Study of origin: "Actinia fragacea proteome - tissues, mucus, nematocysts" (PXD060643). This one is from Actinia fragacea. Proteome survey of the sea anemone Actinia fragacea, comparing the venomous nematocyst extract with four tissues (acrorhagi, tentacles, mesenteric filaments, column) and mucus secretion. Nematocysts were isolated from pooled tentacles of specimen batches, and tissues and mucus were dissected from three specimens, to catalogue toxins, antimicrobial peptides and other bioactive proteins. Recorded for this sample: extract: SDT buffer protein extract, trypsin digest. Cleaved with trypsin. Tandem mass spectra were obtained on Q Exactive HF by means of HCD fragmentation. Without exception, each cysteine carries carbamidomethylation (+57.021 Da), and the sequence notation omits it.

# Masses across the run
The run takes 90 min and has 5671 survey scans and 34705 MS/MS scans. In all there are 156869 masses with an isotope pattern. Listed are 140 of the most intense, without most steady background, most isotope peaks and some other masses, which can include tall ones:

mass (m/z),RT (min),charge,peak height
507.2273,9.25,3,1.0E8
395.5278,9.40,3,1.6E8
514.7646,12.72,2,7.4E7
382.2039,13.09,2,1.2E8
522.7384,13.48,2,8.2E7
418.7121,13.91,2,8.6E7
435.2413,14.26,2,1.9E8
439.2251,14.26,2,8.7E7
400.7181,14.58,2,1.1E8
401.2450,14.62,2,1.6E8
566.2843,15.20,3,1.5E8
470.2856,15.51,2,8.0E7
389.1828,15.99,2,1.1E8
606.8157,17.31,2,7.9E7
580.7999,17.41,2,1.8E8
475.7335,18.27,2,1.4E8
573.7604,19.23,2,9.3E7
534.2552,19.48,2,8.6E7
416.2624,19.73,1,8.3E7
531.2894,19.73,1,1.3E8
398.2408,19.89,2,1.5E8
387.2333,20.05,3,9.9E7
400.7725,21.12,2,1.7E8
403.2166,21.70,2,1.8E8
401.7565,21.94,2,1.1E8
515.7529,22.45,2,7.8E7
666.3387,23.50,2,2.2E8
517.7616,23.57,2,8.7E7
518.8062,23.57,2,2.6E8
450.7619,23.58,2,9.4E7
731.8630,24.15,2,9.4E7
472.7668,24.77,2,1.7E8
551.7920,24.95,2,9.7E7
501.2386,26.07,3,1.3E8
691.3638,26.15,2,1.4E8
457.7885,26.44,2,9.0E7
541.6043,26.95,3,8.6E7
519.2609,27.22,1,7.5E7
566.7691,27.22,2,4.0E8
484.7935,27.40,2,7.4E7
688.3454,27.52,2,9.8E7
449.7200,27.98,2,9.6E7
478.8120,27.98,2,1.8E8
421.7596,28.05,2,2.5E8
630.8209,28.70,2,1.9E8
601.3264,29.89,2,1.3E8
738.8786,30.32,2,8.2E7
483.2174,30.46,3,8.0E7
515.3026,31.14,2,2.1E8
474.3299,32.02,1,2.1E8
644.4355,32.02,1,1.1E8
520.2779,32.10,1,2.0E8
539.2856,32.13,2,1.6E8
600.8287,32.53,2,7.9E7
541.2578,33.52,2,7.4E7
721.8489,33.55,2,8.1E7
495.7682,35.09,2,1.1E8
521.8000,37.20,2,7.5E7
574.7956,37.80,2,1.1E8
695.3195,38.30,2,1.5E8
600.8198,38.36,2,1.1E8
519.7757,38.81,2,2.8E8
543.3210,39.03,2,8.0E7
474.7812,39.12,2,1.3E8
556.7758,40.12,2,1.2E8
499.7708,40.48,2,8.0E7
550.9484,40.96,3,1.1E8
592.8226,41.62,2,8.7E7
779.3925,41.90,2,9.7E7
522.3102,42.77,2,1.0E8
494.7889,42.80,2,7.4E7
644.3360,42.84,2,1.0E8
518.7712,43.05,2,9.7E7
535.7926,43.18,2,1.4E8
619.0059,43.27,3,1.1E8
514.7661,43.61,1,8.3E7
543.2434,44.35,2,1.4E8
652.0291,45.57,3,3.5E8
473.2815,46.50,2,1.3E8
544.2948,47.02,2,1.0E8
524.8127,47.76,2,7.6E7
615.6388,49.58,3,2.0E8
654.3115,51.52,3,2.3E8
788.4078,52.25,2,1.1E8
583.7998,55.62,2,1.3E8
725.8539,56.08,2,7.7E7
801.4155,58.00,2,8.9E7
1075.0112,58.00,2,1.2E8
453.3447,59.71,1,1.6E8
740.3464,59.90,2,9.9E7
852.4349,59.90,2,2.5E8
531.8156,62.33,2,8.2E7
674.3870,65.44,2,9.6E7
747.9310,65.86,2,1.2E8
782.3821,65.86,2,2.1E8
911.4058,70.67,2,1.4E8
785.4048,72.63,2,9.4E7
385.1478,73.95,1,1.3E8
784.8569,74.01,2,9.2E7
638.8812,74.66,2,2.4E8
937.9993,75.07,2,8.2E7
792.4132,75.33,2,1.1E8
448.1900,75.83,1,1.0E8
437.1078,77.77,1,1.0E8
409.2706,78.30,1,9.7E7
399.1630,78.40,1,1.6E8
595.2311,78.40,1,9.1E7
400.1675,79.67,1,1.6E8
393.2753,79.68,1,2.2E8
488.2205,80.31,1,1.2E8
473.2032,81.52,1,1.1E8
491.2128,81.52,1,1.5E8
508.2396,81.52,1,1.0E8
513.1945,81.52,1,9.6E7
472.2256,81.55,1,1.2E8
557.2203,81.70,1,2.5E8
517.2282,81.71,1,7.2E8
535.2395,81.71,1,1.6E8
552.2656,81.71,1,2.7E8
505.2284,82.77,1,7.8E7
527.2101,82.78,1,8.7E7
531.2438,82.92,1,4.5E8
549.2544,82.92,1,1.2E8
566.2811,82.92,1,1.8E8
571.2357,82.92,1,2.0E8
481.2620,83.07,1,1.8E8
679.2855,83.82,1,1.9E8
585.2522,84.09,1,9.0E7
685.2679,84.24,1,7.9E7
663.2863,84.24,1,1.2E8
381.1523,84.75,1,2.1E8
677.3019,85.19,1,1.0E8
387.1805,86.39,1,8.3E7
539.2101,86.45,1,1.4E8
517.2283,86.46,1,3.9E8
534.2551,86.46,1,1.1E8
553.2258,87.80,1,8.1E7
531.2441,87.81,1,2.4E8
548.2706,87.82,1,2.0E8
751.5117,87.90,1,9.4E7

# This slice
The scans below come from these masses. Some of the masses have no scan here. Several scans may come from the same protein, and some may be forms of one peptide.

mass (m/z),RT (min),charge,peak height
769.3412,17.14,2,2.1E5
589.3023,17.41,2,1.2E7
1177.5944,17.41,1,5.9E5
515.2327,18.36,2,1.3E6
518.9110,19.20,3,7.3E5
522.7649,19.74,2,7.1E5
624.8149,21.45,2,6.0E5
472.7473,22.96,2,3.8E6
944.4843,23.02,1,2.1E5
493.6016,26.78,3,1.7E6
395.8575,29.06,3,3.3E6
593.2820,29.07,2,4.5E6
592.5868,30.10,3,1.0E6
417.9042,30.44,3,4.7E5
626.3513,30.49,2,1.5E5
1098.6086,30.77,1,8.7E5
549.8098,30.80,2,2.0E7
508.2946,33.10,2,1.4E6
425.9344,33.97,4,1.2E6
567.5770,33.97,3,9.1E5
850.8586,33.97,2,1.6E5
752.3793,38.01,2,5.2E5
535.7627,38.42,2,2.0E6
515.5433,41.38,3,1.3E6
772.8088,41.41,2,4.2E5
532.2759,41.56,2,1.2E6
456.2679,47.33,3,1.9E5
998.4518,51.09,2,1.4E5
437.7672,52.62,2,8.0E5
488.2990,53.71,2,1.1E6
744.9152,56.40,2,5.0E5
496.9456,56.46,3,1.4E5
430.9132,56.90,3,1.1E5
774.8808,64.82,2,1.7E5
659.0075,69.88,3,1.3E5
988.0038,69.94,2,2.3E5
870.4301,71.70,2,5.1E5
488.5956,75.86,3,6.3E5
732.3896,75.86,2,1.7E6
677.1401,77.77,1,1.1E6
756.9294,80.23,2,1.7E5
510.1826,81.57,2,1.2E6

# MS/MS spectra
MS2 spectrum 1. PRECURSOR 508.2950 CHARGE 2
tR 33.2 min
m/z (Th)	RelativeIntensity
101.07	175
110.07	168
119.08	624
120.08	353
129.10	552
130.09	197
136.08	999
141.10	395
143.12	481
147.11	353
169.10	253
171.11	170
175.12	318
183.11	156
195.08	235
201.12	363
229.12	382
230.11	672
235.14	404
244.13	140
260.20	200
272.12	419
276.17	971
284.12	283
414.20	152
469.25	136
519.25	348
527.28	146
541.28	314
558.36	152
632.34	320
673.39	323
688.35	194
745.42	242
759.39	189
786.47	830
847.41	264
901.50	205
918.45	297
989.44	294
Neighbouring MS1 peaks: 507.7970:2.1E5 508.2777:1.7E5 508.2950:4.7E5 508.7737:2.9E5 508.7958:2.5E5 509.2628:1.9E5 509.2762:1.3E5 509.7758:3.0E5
Proposed sequence: TQLDQGLLK, firm, 99%
From: Hemicentin-1-like (LOC116305919, A0A6P8IWL0, Actinia tenebrosa)
Matched peaks:
  101.07 immonium Q
  129.10 y1-18
  130.09 y1-17
  147.11 y1
  230.11 b2
  260.20 y2
  558.36 y5
  673.39 y6
  786.47 y7

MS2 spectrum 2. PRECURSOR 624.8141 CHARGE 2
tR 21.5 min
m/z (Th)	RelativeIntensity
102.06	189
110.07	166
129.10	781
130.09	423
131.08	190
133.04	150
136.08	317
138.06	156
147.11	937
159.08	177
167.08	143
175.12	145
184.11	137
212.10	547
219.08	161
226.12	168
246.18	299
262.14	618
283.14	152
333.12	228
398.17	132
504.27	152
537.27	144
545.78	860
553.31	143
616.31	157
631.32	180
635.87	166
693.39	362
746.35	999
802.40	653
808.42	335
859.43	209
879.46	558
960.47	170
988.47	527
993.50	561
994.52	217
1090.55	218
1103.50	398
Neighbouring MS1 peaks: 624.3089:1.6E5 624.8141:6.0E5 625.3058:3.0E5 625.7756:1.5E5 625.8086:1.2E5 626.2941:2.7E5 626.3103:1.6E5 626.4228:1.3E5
Proposed sequence: GTPNADGQYVVK, firm, 99%
From: Costars family protein v1g158749-like (LOC116299369, A0A6P8I5P4, Actinia tenebrosa)
Matched peaks:
  129.10 y1-18
  130.09 y1-17
  131.08 a2
  136.08 immonium Y
  147.11 y1
  159.08 b2
  184.11 internal PN-28
  212.10 internal PN
  246.18 y2
  283.14 internal PNA
  398.17 internal PNAD
  537.27 y10-17^2+
  545.78 y10^2+
  616.31 prec-17^2+
  693.39 y6
  808.42 y7
  879.46 y8
  993.50 y9
  1090.55 y10

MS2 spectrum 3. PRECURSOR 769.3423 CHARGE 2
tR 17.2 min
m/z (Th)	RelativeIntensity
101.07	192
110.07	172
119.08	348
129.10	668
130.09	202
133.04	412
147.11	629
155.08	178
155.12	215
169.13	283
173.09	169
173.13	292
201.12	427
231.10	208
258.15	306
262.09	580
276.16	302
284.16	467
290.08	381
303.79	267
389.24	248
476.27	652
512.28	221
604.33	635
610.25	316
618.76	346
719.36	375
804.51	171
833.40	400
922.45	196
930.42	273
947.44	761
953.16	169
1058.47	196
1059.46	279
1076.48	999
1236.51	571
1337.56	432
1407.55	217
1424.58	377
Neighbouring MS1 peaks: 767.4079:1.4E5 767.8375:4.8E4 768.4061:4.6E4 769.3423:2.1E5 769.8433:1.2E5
Proposed sequence: ISTCENNDQSLEK, firm, 99%
From: Uncharacterized protein LOC116298958 (LOC116298958, A0A6P8I4B5, Actinia tenebrosa)
Matched peaks:
  101.07 immonium Q
  129.10 y1-18
  130.09 y1-17
  133.04 immonium C(cam)
  147.11 y1
  173.13 a2
  201.12 b2
  258.15 y2-18
  262.09 internal TC
  276.16 y2
  284.16 b3-18
  290.08 internal CE
  389.24 y3
  476.27 y4
  604.33 y5
  610.25 y10-17^2+
  618.76 y10^2+
  719.36 y6
  833.40 y7
  930.42 y8-17
  947.44 y8
  1058.47 y9-18
  1059.46 y9-17
  1076.48 y9
  1236.51 y10
  1337.56 y11
  1424.58 y12

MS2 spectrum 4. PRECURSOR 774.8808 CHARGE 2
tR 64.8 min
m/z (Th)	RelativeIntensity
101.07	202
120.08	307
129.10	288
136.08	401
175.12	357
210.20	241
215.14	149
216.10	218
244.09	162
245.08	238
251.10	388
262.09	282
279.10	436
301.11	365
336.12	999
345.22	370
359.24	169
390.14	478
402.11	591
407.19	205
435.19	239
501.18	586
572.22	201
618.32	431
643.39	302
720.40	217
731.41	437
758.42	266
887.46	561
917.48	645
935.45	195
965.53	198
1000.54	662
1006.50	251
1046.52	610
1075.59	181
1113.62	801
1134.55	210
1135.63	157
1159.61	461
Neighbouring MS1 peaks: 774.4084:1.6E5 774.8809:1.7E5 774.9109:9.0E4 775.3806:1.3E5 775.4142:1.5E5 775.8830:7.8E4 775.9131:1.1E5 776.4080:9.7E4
Proposed sequence: [Carbamyl]-M[Oxidation]AQLEWLSADLGR, good, 85%
From: Lysosome-associated membrane glycoprotein 5 (LOC116291686, A0A6P8HQ03, Actinia tenebrosa)
Matched peaks:
  101.07 immonium Q
  175.12 y1
  262.09 b2
  345.22 y3
  390.14 b3
  618.32 y6
  731.41 y7
  917.48 y8
  1046.52 y9
  1159.61 y10

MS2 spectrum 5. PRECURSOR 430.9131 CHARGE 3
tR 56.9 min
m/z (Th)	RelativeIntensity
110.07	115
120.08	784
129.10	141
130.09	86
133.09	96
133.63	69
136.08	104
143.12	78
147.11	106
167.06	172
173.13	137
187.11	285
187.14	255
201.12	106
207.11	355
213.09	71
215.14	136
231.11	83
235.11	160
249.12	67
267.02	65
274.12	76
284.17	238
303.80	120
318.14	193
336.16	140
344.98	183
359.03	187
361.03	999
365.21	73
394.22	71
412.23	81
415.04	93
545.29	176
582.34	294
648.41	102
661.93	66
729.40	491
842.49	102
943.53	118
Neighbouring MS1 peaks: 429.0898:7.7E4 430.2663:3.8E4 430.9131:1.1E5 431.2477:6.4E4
Proposed sequence: LSFTIFGIQHK, firm, 99%
From: Hemicentin-1-like (LOC116305919, A0A6P8IWL0, Actinia tenebrosa)
Matched peaks:
  110.07 immonium H
  120.08 immonium F
  129.10 y1-18
  130.09 y1-17
  147.11 y1
  173.13 a2
  201.12 b2
  284.17 y2
  318.14 internal SFT-18
  336.16 internal SFT
  365.21 y6^2+
  394.22 y3-18
  412.23 y3
  582.34 y5
  729.40 y6
  842.49 y7

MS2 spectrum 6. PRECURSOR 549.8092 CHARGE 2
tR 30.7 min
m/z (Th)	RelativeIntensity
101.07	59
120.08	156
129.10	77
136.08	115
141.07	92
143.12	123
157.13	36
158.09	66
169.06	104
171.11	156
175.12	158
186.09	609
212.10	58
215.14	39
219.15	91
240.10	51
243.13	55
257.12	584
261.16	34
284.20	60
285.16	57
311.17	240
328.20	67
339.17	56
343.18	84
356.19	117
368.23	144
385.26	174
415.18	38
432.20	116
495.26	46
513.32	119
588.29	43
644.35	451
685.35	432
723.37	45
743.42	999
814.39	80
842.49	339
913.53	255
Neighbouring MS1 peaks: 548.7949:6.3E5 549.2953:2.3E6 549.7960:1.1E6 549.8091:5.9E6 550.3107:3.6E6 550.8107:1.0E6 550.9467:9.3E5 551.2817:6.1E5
Proposed sequence: ANAVVMQPIR, firm, 99%
From: Metalloendopeptidase (LOC116297204, A0A6P8I0J0, Actinia tenebrosa)
Matched peaks:
  101.07 immonium Q
  158.09 a2
  169.06 b2-17
  175.12 y1
  186.09 b2
  240.10 b3-17
  257.12 b3
  285.16 internal NAV
  328.20 a4
  339.17 b4-17
  356.19 b4
  368.23 y3-17
  385.26 y3
  513.32 y4
  644.35 y5
  743.42 y6
  842.49 y7
  913.53 y8
Probably mixed in: VAIEPGVPCR [z=2] - b2 171.11, b3 284.20, y3 432.20, y5 588.29, y6 685.35, y7 814.39

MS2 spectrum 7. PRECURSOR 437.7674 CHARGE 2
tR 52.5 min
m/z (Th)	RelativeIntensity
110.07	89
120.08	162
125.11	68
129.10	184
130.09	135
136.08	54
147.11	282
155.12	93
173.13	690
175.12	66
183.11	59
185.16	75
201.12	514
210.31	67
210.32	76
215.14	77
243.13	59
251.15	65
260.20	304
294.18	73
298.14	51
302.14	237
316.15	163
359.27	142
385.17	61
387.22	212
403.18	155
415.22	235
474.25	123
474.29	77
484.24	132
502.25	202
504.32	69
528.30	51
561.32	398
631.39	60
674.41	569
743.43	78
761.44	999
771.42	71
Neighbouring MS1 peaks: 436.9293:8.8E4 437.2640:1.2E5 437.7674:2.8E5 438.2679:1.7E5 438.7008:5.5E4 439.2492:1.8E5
Proposed sequence: LSLSDVIK, firm, 99%
From: Arpin (LOC116291108, A0A6P8HN54, Actinia tenebrosa)
Matched peaks:
  129.10 y1-18
  130.09 y1-17
  147.11 y1
  173.13 a2
  183.11 b2-18
  201.12 b2
  260.20 y2
  298.14 internal LSD-18
  302.14 internal SDV
  316.15 internal LSD
  359.27 y3
  403.18 internal SLSD
  415.22 internal LSDV
  474.29 y4
  561.32 y5
  674.41 y6
  743.43 y7-18
  761.44 y7

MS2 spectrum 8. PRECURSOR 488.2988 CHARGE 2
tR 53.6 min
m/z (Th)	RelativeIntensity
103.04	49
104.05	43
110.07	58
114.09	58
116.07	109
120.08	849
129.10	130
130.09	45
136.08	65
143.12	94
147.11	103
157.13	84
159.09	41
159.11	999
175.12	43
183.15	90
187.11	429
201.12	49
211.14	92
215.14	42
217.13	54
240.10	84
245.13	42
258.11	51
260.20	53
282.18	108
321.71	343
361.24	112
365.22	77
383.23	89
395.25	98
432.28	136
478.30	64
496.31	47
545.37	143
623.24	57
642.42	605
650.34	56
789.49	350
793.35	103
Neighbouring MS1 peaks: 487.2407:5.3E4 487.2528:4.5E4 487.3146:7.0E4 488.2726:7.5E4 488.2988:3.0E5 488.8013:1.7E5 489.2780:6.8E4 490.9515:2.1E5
Proposed sequence: SVFPLATLK, firm, 99%
From: N-acetylneuraminate lyase (LOC116307528, A0A6P8J284, Actinia tenebrosa)
Matched peaks:
  120.08 immonium F
  129.10 y1-18
  130.09 y1-17
  147.11 y1
  159.11 a2
  183.15 internal PL-28
  187.11 b2
  211.14 internal PL
  215.14 internal TL
  217.13 internal FP-28
  245.13 internal FP
  260.20 y2
  282.18 internal PLA
  321.71 y6^2+
  361.24 y3
  383.23 internal PLAT
  395.25 y7^2+
  432.28 y4
  496.31 internal PLATL
  545.37 y5
  642.42 y6
  789.49 y7

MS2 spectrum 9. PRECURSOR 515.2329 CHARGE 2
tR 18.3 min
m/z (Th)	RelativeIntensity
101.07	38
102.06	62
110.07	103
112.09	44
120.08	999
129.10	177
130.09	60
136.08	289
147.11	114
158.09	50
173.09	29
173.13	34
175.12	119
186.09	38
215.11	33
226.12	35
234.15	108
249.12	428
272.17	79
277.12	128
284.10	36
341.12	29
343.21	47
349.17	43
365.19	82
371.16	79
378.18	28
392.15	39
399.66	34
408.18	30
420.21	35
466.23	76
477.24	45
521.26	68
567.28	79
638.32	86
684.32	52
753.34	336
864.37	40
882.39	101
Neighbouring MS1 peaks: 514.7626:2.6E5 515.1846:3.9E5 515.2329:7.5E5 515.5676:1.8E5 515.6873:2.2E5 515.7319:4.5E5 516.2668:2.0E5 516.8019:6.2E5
Proposed sequence: FEDATTMSK, firm, 99%
From: Hemicentin-1-like (LOC116305919, A0A6P8IWL0, Actinia tenebrosa)
Matched peaks:
  102.06 immonium E
  120.08 immonium F
  129.10 y1-18
  130.09 y1-17
  147.11 y1
  173.09 internal AT
  234.15 y2
  249.12 a2
  277.12 b2
  365.19 y3
  392.15 b3
  466.23 y4
  567.28 y5
  638.32 y6
  753.34 y7
  864.37 y8-18
  882.39 y8

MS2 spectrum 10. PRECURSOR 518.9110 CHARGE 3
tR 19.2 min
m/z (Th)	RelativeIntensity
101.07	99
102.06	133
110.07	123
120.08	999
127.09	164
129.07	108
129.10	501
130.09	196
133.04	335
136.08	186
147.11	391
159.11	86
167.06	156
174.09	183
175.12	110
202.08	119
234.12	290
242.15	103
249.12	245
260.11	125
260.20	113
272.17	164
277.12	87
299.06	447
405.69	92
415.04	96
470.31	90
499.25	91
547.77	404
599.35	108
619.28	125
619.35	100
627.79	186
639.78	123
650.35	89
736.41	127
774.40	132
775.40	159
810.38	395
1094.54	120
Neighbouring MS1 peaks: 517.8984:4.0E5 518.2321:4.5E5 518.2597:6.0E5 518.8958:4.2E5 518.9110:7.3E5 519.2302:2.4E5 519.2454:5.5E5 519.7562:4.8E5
Proposed sequence: NSVCPTCHEVVPR, firm, 99%
From: E3 ubiquitin-protein ligase (LOC116300628, A0A6P8IF89, Actinia tenebrosa)
Matched peaks:
  102.06 immonium E
  110.07 immonium H
  133.04 immonium C(cam)
  174.09 a2
  175.12 y1
  202.08 b2
  272.17 y2
  470.31 y4
  499.25 y8^2+
  547.77 y9^2+
  599.35 y5
  619.28 y10-17^2+
  627.79 y10^2+
  736.41 y6
  1094.54 y9

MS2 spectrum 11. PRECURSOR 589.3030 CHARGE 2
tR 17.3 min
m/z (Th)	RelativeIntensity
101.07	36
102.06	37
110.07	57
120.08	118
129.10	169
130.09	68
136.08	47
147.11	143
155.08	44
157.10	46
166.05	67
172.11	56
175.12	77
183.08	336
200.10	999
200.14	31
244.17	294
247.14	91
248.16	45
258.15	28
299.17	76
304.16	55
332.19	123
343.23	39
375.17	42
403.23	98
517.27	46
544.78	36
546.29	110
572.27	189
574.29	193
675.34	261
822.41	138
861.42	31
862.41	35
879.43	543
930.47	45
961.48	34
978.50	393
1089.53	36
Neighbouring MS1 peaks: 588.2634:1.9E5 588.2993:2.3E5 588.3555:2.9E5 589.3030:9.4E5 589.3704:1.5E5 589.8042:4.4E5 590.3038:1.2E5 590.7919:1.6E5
Proposed sequence: AQVGFTGNAGQK, firm, 99%
From: Metalloendopeptidase (LOC116297204, A0A6P8I0J0, Actinia tenebrosa)
Matched peaks:
  101.07 immonium Q
  120.08 immonium F
  129.10 y1-18
  130.09 y1-17
  147.11 y1
  157.10 internal VG
  172.11 a2
  183.08 b2-17
  200.10 b2
  258.15 y2-17
  299.17 b3
  332.19 y3
  403.23 y4
  517.27 y5
  544.78 y11-18^2+
  574.29 y6
  675.34 y7
  822.41 y8
  861.42 y9-18
  862.41 y9-17
  879.43 y9
  961.48 y10-17
  978.50 y10
  1089.53 y11-17

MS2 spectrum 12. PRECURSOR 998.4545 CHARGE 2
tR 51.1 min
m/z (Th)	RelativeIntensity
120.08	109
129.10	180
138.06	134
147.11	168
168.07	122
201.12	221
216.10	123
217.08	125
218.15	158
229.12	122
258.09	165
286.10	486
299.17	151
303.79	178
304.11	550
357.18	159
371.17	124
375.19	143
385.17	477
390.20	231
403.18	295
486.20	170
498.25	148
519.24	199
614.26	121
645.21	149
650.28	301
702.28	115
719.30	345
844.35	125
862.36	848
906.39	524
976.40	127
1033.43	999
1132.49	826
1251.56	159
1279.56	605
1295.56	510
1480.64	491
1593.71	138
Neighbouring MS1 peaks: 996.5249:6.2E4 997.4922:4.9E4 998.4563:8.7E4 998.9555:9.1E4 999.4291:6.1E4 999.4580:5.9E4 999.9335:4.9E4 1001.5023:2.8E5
Proposed sequence: SDTVLGQYVGNPDMEGDAK, firm, 99%
From: Glucose-6-phosphate 1-dehydrogenase (LOC116289479, A0A6P8HAY2, Actinia tenebrosa)
Matched peaks:
  129.10 y1-18
  147.11 y1
  201.12 y2-17
  217.08 internal DT
  218.15 y2
  286.10 b3-18
  299.17 internal LGQ
  304.11 b3
  375.19 a4
  385.17 b4-18
  390.20 y4
  403.18 b4
  498.25 b5-18
  519.24 y5
  650.28 y6
  844.35 y8-18
  862.36 y8
  976.40 y9
  1033.43 y10
  1132.49 y11
  1295.56 y12
  1480.64 y14
  1593.71 y15

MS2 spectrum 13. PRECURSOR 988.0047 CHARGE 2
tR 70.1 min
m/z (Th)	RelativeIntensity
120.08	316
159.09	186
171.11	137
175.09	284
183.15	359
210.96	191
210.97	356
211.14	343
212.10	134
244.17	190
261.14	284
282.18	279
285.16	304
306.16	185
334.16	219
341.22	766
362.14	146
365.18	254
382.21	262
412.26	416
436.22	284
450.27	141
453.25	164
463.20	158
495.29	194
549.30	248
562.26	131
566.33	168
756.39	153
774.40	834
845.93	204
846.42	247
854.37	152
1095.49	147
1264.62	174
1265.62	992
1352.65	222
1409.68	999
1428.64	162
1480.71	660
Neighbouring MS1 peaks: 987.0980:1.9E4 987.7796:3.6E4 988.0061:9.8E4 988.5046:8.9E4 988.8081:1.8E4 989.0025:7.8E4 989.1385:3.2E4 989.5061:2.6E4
Proposed sequence: IGNPLAGSPMYVFTDAPPK, firm, 99%
From: Hemicentin-1-like (LOC116305919, A0A6P8IWL0, Actinia tenebrosa)
Matched peaks:
  120.08 immonium F
  171.11 b2
  183.15 internal PL-28
  211.14 internal PL
  212.10 internal NP
  244.17 y2
  282.18 internal PLA
  285.16 b3
  341.22 y3
  365.18 b4-17
  382.21 b4
  412.26 y4
  495.29 b5
  549.30 b6-17
  566.33 b6
  845.93 y16^2+
  846.42 y16^2+ M+1
  1265.62 y11
  1352.65 y12
  1409.68 y13
  1480.71 y14

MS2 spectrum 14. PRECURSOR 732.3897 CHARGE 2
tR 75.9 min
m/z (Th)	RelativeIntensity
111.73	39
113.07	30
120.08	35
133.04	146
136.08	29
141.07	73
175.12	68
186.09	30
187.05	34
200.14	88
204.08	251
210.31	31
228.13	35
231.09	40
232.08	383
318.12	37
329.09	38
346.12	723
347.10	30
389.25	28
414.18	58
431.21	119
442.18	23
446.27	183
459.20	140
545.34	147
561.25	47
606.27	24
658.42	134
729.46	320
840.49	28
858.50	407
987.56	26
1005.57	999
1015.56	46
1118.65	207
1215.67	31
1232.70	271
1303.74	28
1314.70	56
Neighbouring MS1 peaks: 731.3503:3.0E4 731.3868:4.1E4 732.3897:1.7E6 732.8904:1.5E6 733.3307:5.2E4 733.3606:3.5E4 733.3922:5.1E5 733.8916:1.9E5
Proposed sequence: CANIFEALVGTLR, firm, 99%
From: Costars family protein v1g158749-like (LOC116299369, A0A6P8I5P4, Actinia tenebrosa)
Matched peaks:
  120.08 immonium F
  133.04 a1
  175.12 y1
  186.09 internal AN
  200.14 internal NI-28
  204.08 a2
  228.13 internal NI
  232.08 b2
  318.12 a3
  329.09 b3-17
  346.12 b3
  389.25 y3
  431.21 a4
  442.18 b4-17
  446.27 y4
  459.20 b4
  545.34 y5
  606.27 b5
  658.42 y6
  729.46 y7
  840.49 y8-18
  858.50 y8
  987.56 y9-18
  1005.57 y9
  1118.65 y10
  1215.67 y11-17
  1232.70 y11
  1303.74 y12

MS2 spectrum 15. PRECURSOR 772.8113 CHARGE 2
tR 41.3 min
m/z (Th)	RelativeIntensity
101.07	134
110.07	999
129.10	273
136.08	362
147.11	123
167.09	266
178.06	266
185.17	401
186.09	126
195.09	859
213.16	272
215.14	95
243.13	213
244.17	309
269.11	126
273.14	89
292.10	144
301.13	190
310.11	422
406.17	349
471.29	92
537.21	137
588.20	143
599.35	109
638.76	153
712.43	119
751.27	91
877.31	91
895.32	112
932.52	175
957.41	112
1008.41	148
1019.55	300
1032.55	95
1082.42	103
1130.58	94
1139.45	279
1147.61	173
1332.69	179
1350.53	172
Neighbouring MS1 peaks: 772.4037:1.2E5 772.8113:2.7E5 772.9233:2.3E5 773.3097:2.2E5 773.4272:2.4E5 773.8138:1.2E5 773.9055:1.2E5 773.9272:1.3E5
Proposed sequence: GHDYDYGSIMHYS, firm, 99%
From: Metalloendopeptidase (LOC116297204, A0A6P8I0J0, Actinia tenebrosa)
Matched peaks:
  110.07 immonium H
  136.08 immonium Y
  167.09 a2
  195.09 b2
  269.11 internal MH
  273.14 internal HY-28
  292.10 b3-18
  301.13 internal HY
  310.11 b3
  406.17 y3
  537.21 y4
  588.20 b5
  638.76 b11^2+
  751.27 b6
  877.31 b8-18
  895.32 b8
  957.41 y8
  1008.41 b9
  1139.45 b10
  1350.53 y11

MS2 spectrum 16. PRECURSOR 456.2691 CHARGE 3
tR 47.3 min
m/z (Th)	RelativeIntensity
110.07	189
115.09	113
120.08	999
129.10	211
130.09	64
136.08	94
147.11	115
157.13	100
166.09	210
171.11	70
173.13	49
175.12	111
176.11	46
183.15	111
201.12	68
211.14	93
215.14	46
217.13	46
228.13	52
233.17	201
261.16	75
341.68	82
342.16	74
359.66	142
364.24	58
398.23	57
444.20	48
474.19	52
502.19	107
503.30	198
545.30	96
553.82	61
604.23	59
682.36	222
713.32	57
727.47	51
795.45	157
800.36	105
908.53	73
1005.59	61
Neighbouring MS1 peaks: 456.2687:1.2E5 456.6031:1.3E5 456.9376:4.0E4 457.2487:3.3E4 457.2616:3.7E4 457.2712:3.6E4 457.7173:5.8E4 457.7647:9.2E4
Proposed sequence: IFTPLLHQIER, firm, 99%
From: Glucose-6-phosphate 1-dehydrogenase (LOC116289479, A0A6P8HAY2, Actinia tenebrosa)
Matched peaks:
  110.07 immonium H
  120.08 immonium F
  175.12 y1
  183.15 internal PL-28
  211.14 internal PL
  233.17 a2
  261.16 b2
  341.68 y5^2+
  398.23 y6^2+
  503.30 y8^2+
  545.30 y4
  553.82 y9^2+
  682.36 y5
  795.45 y6
  908.53 y7
  1005.59 y8

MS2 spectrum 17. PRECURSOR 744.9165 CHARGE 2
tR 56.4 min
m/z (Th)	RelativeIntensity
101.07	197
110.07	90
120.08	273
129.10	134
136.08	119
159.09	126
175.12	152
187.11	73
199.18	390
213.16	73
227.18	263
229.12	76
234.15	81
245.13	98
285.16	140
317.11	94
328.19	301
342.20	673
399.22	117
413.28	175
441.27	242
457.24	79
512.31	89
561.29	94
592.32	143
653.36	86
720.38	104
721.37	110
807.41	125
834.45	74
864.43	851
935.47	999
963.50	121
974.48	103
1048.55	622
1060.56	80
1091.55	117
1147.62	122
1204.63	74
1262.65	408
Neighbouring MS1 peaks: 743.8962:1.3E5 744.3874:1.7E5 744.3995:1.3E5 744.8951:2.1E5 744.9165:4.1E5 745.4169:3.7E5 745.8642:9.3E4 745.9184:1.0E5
Proposed sequence: IIDVLAGSQGNFVR, firm, 99%
From: Glucose-6-phosphate 1-dehydrogenase (LOC116289479, A0A6P8HAY2, Actinia tenebrosa)
Matched peaks:
  101.07 immonium Q
  120.08 immonium F
  175.12 y1
  199.18 a2
  213.16 internal VL
  227.18 b2
  229.12 internal ID
  328.19 internal IDV
  342.20 b3
  399.22 internal DVLA
  413.28 a4
  441.27 b4
  592.32 y5
  720.38 y6
  807.41 y7
  864.43 y8
  935.47 y9
  1048.55 y10
  1147.62 y11
  1262.65 y12

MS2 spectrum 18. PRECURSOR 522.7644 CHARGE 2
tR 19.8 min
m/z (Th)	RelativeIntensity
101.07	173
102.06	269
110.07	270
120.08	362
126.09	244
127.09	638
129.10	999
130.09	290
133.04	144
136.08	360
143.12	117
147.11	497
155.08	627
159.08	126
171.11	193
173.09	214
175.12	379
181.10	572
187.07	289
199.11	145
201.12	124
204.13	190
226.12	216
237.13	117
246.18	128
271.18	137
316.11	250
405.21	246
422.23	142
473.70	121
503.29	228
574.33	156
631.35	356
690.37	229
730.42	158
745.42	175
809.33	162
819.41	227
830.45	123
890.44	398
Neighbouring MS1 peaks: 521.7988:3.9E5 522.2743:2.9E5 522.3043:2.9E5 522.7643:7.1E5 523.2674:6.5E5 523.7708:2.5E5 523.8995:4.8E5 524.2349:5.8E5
Proposed sequence: GPAESDELVK, firm, 99%
From: Glucose-6-phosphate 1-dehydrogenase (LOC116289479, A0A6P8HAY2, Actinia tenebrosa)
Matched peaks:
  102.06 immonium E
  127.09 a2
  129.10 y1-18
  130.09 y1-17
  147.11 y1
  155.08 b2
  226.12 b3
  246.18 y2
  690.37 y6
  819.41 y7
  890.44 y8

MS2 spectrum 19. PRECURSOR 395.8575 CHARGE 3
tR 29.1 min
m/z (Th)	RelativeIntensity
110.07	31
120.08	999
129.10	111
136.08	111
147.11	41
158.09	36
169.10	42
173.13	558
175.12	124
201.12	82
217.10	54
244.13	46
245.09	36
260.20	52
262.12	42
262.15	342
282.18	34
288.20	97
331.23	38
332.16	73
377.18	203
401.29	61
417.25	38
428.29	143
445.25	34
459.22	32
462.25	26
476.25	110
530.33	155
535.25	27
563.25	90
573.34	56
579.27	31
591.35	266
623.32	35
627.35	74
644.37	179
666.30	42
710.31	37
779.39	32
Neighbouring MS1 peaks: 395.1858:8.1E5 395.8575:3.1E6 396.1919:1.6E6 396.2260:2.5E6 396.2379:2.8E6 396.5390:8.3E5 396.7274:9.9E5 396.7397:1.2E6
Proposed sequence: KDDGFFVDSR, firm, 99%
From: Metalloendopeptidase (LOC116297204, A0A6P8I0J0, Actinia tenebrosa)
Matched peaks:
  120.08 immonium F
  158.09 y1-17
  175.12 y1
  244.13 b2
  262.15 y2
  377.18 y3
  459.22 y4-17
  476.25 y4
  535.25 a5
  563.25 b5
  623.32 y5
  710.31 b6

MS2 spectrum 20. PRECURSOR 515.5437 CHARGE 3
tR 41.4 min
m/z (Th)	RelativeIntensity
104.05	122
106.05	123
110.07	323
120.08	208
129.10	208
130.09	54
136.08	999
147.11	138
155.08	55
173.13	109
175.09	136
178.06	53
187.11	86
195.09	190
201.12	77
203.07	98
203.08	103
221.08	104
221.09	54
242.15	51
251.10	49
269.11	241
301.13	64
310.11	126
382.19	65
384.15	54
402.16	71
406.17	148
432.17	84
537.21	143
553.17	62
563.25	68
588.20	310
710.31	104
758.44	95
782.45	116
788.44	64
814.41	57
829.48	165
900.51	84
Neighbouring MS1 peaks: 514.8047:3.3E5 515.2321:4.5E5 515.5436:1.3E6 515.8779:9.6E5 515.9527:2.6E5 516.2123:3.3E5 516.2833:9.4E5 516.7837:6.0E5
The same neutral mass as scan 15, at another charge and at about the same time. The peaks in common include scan 15's b2, b3, b5, y3 and y4.
Proposed sequence: GHDYDYGSIMHYS, firm, 99%
From: Metalloendopeptidase (LOC116297204, A0A6P8I0J0, Actinia tenebrosa)
Matched peaks:
  104.05 immonium M
  106.05 y1
  110.07 immonium H
  136.08 immonium Y
  173.13 internal SI-28
  195.09 b2
  201.12 internal SI
  221.09 internal YG
  251.10 y2-18
  269.11 y4^2+
  301.13 internal HY
  310.11 b3
  382.19 internal IMH
  406.17 y3
  432.17 internal MHY
  537.21 y4
  588.20 b5

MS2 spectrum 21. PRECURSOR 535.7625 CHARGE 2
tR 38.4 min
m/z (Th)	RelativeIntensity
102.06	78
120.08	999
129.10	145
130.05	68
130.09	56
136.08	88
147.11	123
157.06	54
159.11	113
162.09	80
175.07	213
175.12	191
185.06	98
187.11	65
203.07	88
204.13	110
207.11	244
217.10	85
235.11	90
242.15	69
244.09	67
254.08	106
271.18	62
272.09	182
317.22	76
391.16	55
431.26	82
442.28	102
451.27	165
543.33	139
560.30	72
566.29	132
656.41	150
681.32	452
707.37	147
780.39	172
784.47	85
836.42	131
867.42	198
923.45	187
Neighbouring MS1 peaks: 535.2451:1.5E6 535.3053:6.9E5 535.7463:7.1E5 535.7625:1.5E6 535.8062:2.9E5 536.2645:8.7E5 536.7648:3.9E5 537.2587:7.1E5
Proposed sequence: FSEFENLGK, firm, 99%
From: Eukaryotic translation initiation factor 3 subunit C (LOC116296209, A0A6P8I552, Actinia tenebrosa)
Matched peaks:
  102.06 immonium E
  120.08 immonium F
  129.10 y1-18
  130.09 y1-17
  147.11 y1
  187.11 y2-17
  204.13 y2
  207.11 a2
  217.10 b2-18
  235.11 b2
  244.09 internal EN
  317.22 y3
  391.16 internal FEN
  431.26 y4
  560.30 y5
  707.37 y6
  836.42 y7
  923.45 y8

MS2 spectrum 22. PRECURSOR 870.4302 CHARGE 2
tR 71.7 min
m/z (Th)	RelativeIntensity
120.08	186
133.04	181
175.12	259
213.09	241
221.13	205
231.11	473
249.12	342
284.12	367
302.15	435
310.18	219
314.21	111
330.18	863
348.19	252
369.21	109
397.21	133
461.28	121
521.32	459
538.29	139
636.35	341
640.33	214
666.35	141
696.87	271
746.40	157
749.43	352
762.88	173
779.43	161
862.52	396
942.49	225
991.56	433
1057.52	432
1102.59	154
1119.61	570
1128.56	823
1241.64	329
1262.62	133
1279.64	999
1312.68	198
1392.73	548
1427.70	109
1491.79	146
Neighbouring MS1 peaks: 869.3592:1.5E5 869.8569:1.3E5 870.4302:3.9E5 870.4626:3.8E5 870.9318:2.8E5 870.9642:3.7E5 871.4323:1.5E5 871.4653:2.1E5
Proposed sequence: AGSPDALADYLQEVYK, firm, 99%
From: N-acetylneuraminate lyase (LOC116307528, A0A6P8J284, Actinia tenebrosa)
Matched peaks:
  284.12 internal PDA
  310.18 y2
  397.21 internal PDAL
  538.29 y4
  666.35 y5
  762.88 y13^2+
  779.43 y6
  942.49 y7
  1057.52 y8
  1128.56 y9
  1241.64 y10
  1312.68 y11
  1427.70 y12
Probably mixed in: FTVLCQELLDAFKR [z=2] - y1 175.12, b2 249.12, b3 348.19, b4 461.28, y4 521.32, y5 636.35, y6 749.43, y7 862.52, y8 991.56, y9 1119.61, y10 1279.64, y11 1392.73, y12 1491.79

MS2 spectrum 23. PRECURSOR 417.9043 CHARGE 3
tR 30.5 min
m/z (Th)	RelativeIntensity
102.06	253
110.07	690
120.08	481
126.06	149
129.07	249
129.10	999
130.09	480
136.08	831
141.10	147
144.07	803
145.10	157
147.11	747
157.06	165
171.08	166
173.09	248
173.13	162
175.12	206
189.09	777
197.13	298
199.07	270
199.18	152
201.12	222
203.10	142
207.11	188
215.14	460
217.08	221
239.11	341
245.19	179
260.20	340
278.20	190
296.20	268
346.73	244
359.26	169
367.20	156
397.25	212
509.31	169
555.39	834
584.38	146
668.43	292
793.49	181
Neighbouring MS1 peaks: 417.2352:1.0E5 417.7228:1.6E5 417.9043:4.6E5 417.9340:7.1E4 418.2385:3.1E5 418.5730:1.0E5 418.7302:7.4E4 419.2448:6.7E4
Proposed sequence: DTEITHPVVLK, firm, 99%
From: Eukaryotic translation initiation factor 3 subunit C (LOC116296209, A0A6P8I552, Actinia tenebrosa)
Matched peaks:
  102.06 immonium E
  110.07 immonium H
  129.10 y1-18
  130.09 y1-17
  147.11 y1
  189.09 a2
  197.13 internal PV
  199.07 b2-18
  215.14 internal IT
  217.08 b2
  239.11 internal TH
  260.20 y2
  278.20 y5^2+
  296.20 internal PVV
  346.73 y6^2+
  359.26 y3
  397.25 y7^2+
  509.31 y9-18^2+
  555.39 y5
  793.49 y7

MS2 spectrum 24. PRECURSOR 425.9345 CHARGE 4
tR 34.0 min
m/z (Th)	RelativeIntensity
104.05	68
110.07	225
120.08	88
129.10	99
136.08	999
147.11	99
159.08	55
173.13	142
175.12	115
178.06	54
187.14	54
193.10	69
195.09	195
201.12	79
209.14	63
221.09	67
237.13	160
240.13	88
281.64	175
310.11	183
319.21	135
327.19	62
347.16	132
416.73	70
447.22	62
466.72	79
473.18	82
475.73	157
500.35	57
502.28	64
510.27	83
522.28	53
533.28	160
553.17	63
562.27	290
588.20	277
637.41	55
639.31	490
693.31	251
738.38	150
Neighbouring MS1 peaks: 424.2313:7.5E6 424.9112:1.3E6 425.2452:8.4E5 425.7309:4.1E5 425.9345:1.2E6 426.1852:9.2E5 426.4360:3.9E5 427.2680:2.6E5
Relative to scan 20, the neutral mass is about 156.10 Da heavier. Shared peaks include scan 20's b2, b3 and b5. Shifted by that mass, divided by the ion's charge: that scan's y3 to 562.27 (y4 here), y4 to 693.31 (y5 here), y4^2+ to 347.16 (y5^2+ here).
Proposed sequence: GHDYDYGSIMHYSR, firm, 99%
From: Metalloendopeptidase (LOC116297204, A0A6P8I0J0, Actinia tenebrosa)
Matched peaks:
  104.05 immonium M
  110.07 immonium H
  136.08 immonium Y
  173.13 internal SI-28
  175.12 y1
  193.10 internal YG-28
  195.09 b2
  201.12 internal SI
  221.09 internal YG
  281.64 y4^2+
  310.11 b3
  347.16 y5^2+
  447.22 y7^2+
  466.72 y8-18^2+
  473.18 b4
  475.73 y8^2+
  562.27 y4
  588.20 b5
  693.31 y5

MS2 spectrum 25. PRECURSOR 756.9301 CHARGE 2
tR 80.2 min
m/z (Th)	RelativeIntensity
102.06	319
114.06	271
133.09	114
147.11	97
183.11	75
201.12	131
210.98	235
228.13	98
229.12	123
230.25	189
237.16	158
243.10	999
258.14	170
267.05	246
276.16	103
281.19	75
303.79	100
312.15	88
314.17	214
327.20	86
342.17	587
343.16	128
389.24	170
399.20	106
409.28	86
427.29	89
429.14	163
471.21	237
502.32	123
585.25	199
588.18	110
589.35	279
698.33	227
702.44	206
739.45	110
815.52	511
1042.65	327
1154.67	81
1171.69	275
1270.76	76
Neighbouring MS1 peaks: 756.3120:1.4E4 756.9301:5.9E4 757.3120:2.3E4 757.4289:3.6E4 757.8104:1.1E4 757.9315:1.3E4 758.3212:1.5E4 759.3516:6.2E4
Proposed sequence: [Acetyl]-AEVENIILSLIEK, firm, 99%
From: Abl interactor 2-like (LOC116302958, A0A6P8IN58, Actinia tenebrosa)
Matched peaks:
  102.06 immonium E
  114.06 b1
  147.11 y1
  183.11 internal LS-18
  201.12 internal LS
  228.13 internal NI
  229.12 internal EV
  243.10 b2
  258.14 y2-18
  276.16 y2
  314.17 a3
  342.17 b3
  343.16 internal VEN
  389.24 y3
  427.29 internal IILS
  471.21 b4
  502.32 y4
  585.25 b5
  589.35 y5
  698.33 b6
  702.44 y6
  815.52 y7
  1042.65 y9
  1154.67 y10-17
  1171.69 y10
  1270.76 y11

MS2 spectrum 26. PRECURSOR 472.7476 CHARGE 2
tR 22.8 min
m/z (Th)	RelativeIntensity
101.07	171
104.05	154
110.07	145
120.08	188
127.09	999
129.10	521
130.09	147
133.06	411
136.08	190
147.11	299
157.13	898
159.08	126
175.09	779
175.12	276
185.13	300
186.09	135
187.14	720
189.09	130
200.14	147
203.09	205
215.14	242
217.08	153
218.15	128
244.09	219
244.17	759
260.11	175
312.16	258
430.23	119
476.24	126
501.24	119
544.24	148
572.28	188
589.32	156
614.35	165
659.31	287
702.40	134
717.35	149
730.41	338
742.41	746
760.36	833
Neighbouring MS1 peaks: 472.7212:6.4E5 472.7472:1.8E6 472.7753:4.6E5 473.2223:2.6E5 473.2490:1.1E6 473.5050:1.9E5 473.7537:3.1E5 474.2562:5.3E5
Proposed sequence: AMGAAEGLPK, firm, 99%
From: Hemicentin-1-like (LOC116305919, A0A6P8IWL0, Actinia tenebrosa)
Matched peaks:
  104.05 immonium M
  129.10 y1-18
  130.09 y1-17
  147.11 y1
  175.09 a2
  203.09 b2
  244.17 y2
  260.11 b3
  614.35 y6
  742.41 y8

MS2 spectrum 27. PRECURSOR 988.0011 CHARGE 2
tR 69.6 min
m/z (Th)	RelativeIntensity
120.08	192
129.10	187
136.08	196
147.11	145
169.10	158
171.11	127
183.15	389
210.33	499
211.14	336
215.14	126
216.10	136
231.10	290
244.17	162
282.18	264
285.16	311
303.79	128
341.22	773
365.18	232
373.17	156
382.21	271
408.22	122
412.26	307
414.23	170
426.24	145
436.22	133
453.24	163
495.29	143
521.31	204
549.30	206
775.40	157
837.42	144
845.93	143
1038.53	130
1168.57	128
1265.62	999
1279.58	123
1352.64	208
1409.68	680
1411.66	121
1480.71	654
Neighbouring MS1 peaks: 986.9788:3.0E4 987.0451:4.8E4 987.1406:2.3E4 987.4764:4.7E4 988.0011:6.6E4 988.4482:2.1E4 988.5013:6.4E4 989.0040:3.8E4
Same precursor as scan 13. Recurring here: scan 13's y2, y3, y4, y11, y12, y13, y14 and y16^2+.
Proposed sequence: IGNPLAGSPMYVFTDAPPK, firm, 99%
From: Hemicentin-1-like (LOC116305919, A0A6P8IWL0, Actinia tenebrosa)
Matched peaks:
  120.08 immonium F
  129.10 y1-18
  136.08 immonium Y
  147.11 y1
  169.10 internal AP
  171.11 b2
  183.15 internal PL-28
  211.14 internal PL
  216.10 internal AGS
  244.17 y2
  282.18 internal PLA
  285.16 b3
  341.22 y3
  365.18 b4-17
  382.21 b4
  412.26 y4
  426.24 internal PLAGS
  495.29 b5
  549.30 b6-17
  775.40 y7
  837.42 y16-17^2+
  845.93 y16^2+
  1168.57 y10
  1265.62 y11
  1352.64 y12
  1409.68 y13
  1480.71 y14

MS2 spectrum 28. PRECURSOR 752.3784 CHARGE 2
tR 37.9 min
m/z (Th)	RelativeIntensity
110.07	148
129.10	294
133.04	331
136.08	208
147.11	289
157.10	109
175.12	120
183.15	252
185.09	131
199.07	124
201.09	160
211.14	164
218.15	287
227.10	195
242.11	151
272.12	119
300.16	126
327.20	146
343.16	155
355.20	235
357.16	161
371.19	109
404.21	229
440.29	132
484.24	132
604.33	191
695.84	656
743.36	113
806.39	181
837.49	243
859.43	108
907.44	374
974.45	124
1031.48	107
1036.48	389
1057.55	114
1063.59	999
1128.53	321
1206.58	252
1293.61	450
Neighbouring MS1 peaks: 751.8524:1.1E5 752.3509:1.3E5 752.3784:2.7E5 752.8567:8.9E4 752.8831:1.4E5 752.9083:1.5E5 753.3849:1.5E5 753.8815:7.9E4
Proposed sequence: LPSGLETSDSIGEAK, good, 90%
From: Uncharacterized protein LOC116306573 (LOC116306573, A0A6P8J3B7, Actinia tenebrosa)
Matched peaks:
  129.10 y1-18
  147.11 y1
  157.10 internal PS-28
  183.15 a2
  185.09 internal PS
  201.09 internal EA
  211.14 b2
  218.15 y2
  242.11 internal PSG
  300.16 internal GLE
  327.20 a4
  355.20 b4
  371.19 internal IGEA
  404.21 y4
  484.24 internal PSGLE
  604.33 y6
  695.84 y14^2+
  806.39 y8
  907.44 y9
  1036.48 y10
  1206.58 y12
  1293.61 y13

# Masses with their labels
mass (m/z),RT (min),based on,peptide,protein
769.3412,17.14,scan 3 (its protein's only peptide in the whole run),ISTCENNDQSLEK,Uncharacterized protein LOC116298958 (A0A6P8I4B5) (rests on one peptide)
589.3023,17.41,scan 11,AQVGFTGNAGQK,Metalloendopeptidase (A0A6P8I0J0)
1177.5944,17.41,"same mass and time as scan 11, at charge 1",AQVGFTGNAGQK,Metalloendopeptidase (A0A6P8I0J0)
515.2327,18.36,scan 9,FEDATTMSK,Hemicentin-1-like (A0A6P8IWL0)
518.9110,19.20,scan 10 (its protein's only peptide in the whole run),NSVCPTCHEVVPR,E3 ubiquitin-protein ligase (A0A6P8IF89) (rests on one peptide)
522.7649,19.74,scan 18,GPAESDELVK,Glucose-6-phosphate 1-dehydrogenase (A0A6P8HAY2)
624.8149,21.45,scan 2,GTPNADGQYVVK,Costars family protein v1g158749-like (A0A6P8I5P4)
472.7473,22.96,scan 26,AMGAAEGLPK,Hemicentin-1-like (A0A6P8IWL0)
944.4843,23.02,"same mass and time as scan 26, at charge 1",AMGAAEGLPK,Hemicentin-1-like (A0A6P8IWL0)
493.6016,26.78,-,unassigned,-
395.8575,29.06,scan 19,KDDGFFVDSR,Metalloendopeptidase (A0A6P8I0J0)
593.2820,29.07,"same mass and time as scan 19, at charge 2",KDDGFFVDSR,Metalloendopeptidase (A0A6P8I0J0)
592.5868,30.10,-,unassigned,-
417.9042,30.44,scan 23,DTEITHPVVLK,Eukaryotic translation initiation factor 3 subunit C (A0A6P8I552)
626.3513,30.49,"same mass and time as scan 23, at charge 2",DTEITHPVVLK,Eukaryotic translation initiation factor 3 subunit C (A0A6P8I552)
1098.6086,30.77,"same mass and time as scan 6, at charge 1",ANAVVMQPIR,Metalloendopeptidase (A0A6P8I0J0)
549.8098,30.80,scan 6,ANAVVMQPIR,Metalloendopeptidase (A0A6P8I0J0)
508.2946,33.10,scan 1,TQLDQGLLK,Hemicentin-1-like (A0A6P8IWL0)
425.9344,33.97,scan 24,GHDYDYGSIMHYSR,Metalloendopeptidase (A0A6P8I0J0)
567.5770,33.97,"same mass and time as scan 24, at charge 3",GHDYDYGSIMHYSR,Metalloendopeptidase (A0A6P8I0J0)
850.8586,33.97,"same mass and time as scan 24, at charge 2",GHDYDYGSIMHYSR,Metalloendopeptidase (A0A6P8I0J0)
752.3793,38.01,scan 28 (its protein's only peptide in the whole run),LPSGLETSDSIGEAK,Uncharacterized protein LOC116306573 (A0A6P8J3B7) (rests on one peptide)
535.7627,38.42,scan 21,FSEFENLGK,Eukaryotic translation initiation factor 3 subunit C (A0A6P8I552)
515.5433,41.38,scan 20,GHDYDYGSIMHYS,Metalloendopeptidase (A0A6P8I0J0)
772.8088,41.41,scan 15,GHDYDYGSIMHYS,Metalloendopeptidase (A0A6P8I0J0)
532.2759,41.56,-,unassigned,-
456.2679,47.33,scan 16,IFTPLLHQIER,Glucose-6-phosphate 1-dehydrogenase (A0A6P8HAY2)
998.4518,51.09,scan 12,SDTVLGQYVGNPDMEGDAK,Glucose-6-phosphate 1-dehydrogenase (A0A6P8HAY2)
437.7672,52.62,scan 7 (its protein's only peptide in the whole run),LSLSDVIK,Arpin (A0A6P8HN54) (rests on one peptide)
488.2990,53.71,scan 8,SVFPLATLK,N-acetylneuraminate lyase (A0A6P8J284)
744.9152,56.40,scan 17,IIDVLAGSQGNFVR,Glucose-6-phosphate 1-dehydrogenase (A0A6P8HAY2)
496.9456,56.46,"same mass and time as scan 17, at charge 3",IIDVLAGSQGNFVR,Glucose-6-phosphate 1-dehydrogenase (A0A6P8HAY2)
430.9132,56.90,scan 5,LSFTIFGIQHK,Hemicentin-1-like (A0A6P8IWL0)
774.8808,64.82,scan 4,[Carbamyl]-M[Oxidation]AQLEWLSADLGR,Lysosome-associated membrane glycoprotein 5 (A0A6P8HQ03)
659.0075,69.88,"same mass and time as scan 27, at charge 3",IGNPLAGSPMYVFTDAPPK,Hemicentin-1-like (A0A6P8IWL0)
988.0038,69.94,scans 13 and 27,IGNPLAGSPMYVFTDAPPK,Hemicentin-1-like (A0A6P8IWL0)
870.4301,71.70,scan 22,AGSPDALADYLQEVYK,N-acetylneuraminate lyase (A0A6P8J284)
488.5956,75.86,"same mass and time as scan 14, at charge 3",CANIFEALVGTLR,Costars family protein v1g158749-like (A0A6P8I5P4)
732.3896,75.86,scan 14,CANIFEALVGTLR,Costars family protein v1g158749-like (A0A6P8I5P4)
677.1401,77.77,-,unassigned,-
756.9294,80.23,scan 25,[Acetyl]-AEVENIILSLIEK,Abl interactor 2-like (A0A6P8IN58)
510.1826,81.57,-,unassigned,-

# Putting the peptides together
- Scans 1, 5, 9, 13, 26 and 27: 5 peptides of Hemicentin-1-like (LOC116305919, A0A6P8IWL0, Actinia tenebrosa). These scans cover residues 68-78, 425-434, 592-610, 669-677 and 905-913 of its 1004 residues.
- Scans 2 and 14: 2 peptides of Costars family protein v1g158749-like (LOC116299369, A0A6P8I5P4, Actinia tenebrosa). These scans cover residues 18-29 and 39-51 of its 82 residues.
- Scans 6, 11, 15, 19, 20 and 24: 5 peptides of Metalloendopeptidase (LOC116297204, A0A6P8I0J0, Actinia tenebrosa). These scans cover residues 118-129, 184-207 and 214-223 of its 287 residues.
- Scans 8 and 22: 2 peptides of N-acetylneuraminate lyase (LOC116307528, A0A6P8J284, Actinia tenebrosa). These scans cover residues 115-130 and 259-267 of its 292 residues.
- Scans 12, 16, 17 and 18: 4 peptides of Glucose-6-phosphate 1-dehydrogenase (LOC116289479, A0A6P8HAY2, Actinia tenebrosa). These scans cover residues 318-336, 458-471, 481-491 and 505-514 of its 533 residues.
- Scans 21 and 23: 2 peptides of Eukaryotic translation initiation factor 3 subunit C (LOC116296209, A0A6P8I552, Actinia tenebrosa). These scans cover residues 78-86 and 291-301 of its 895 residues.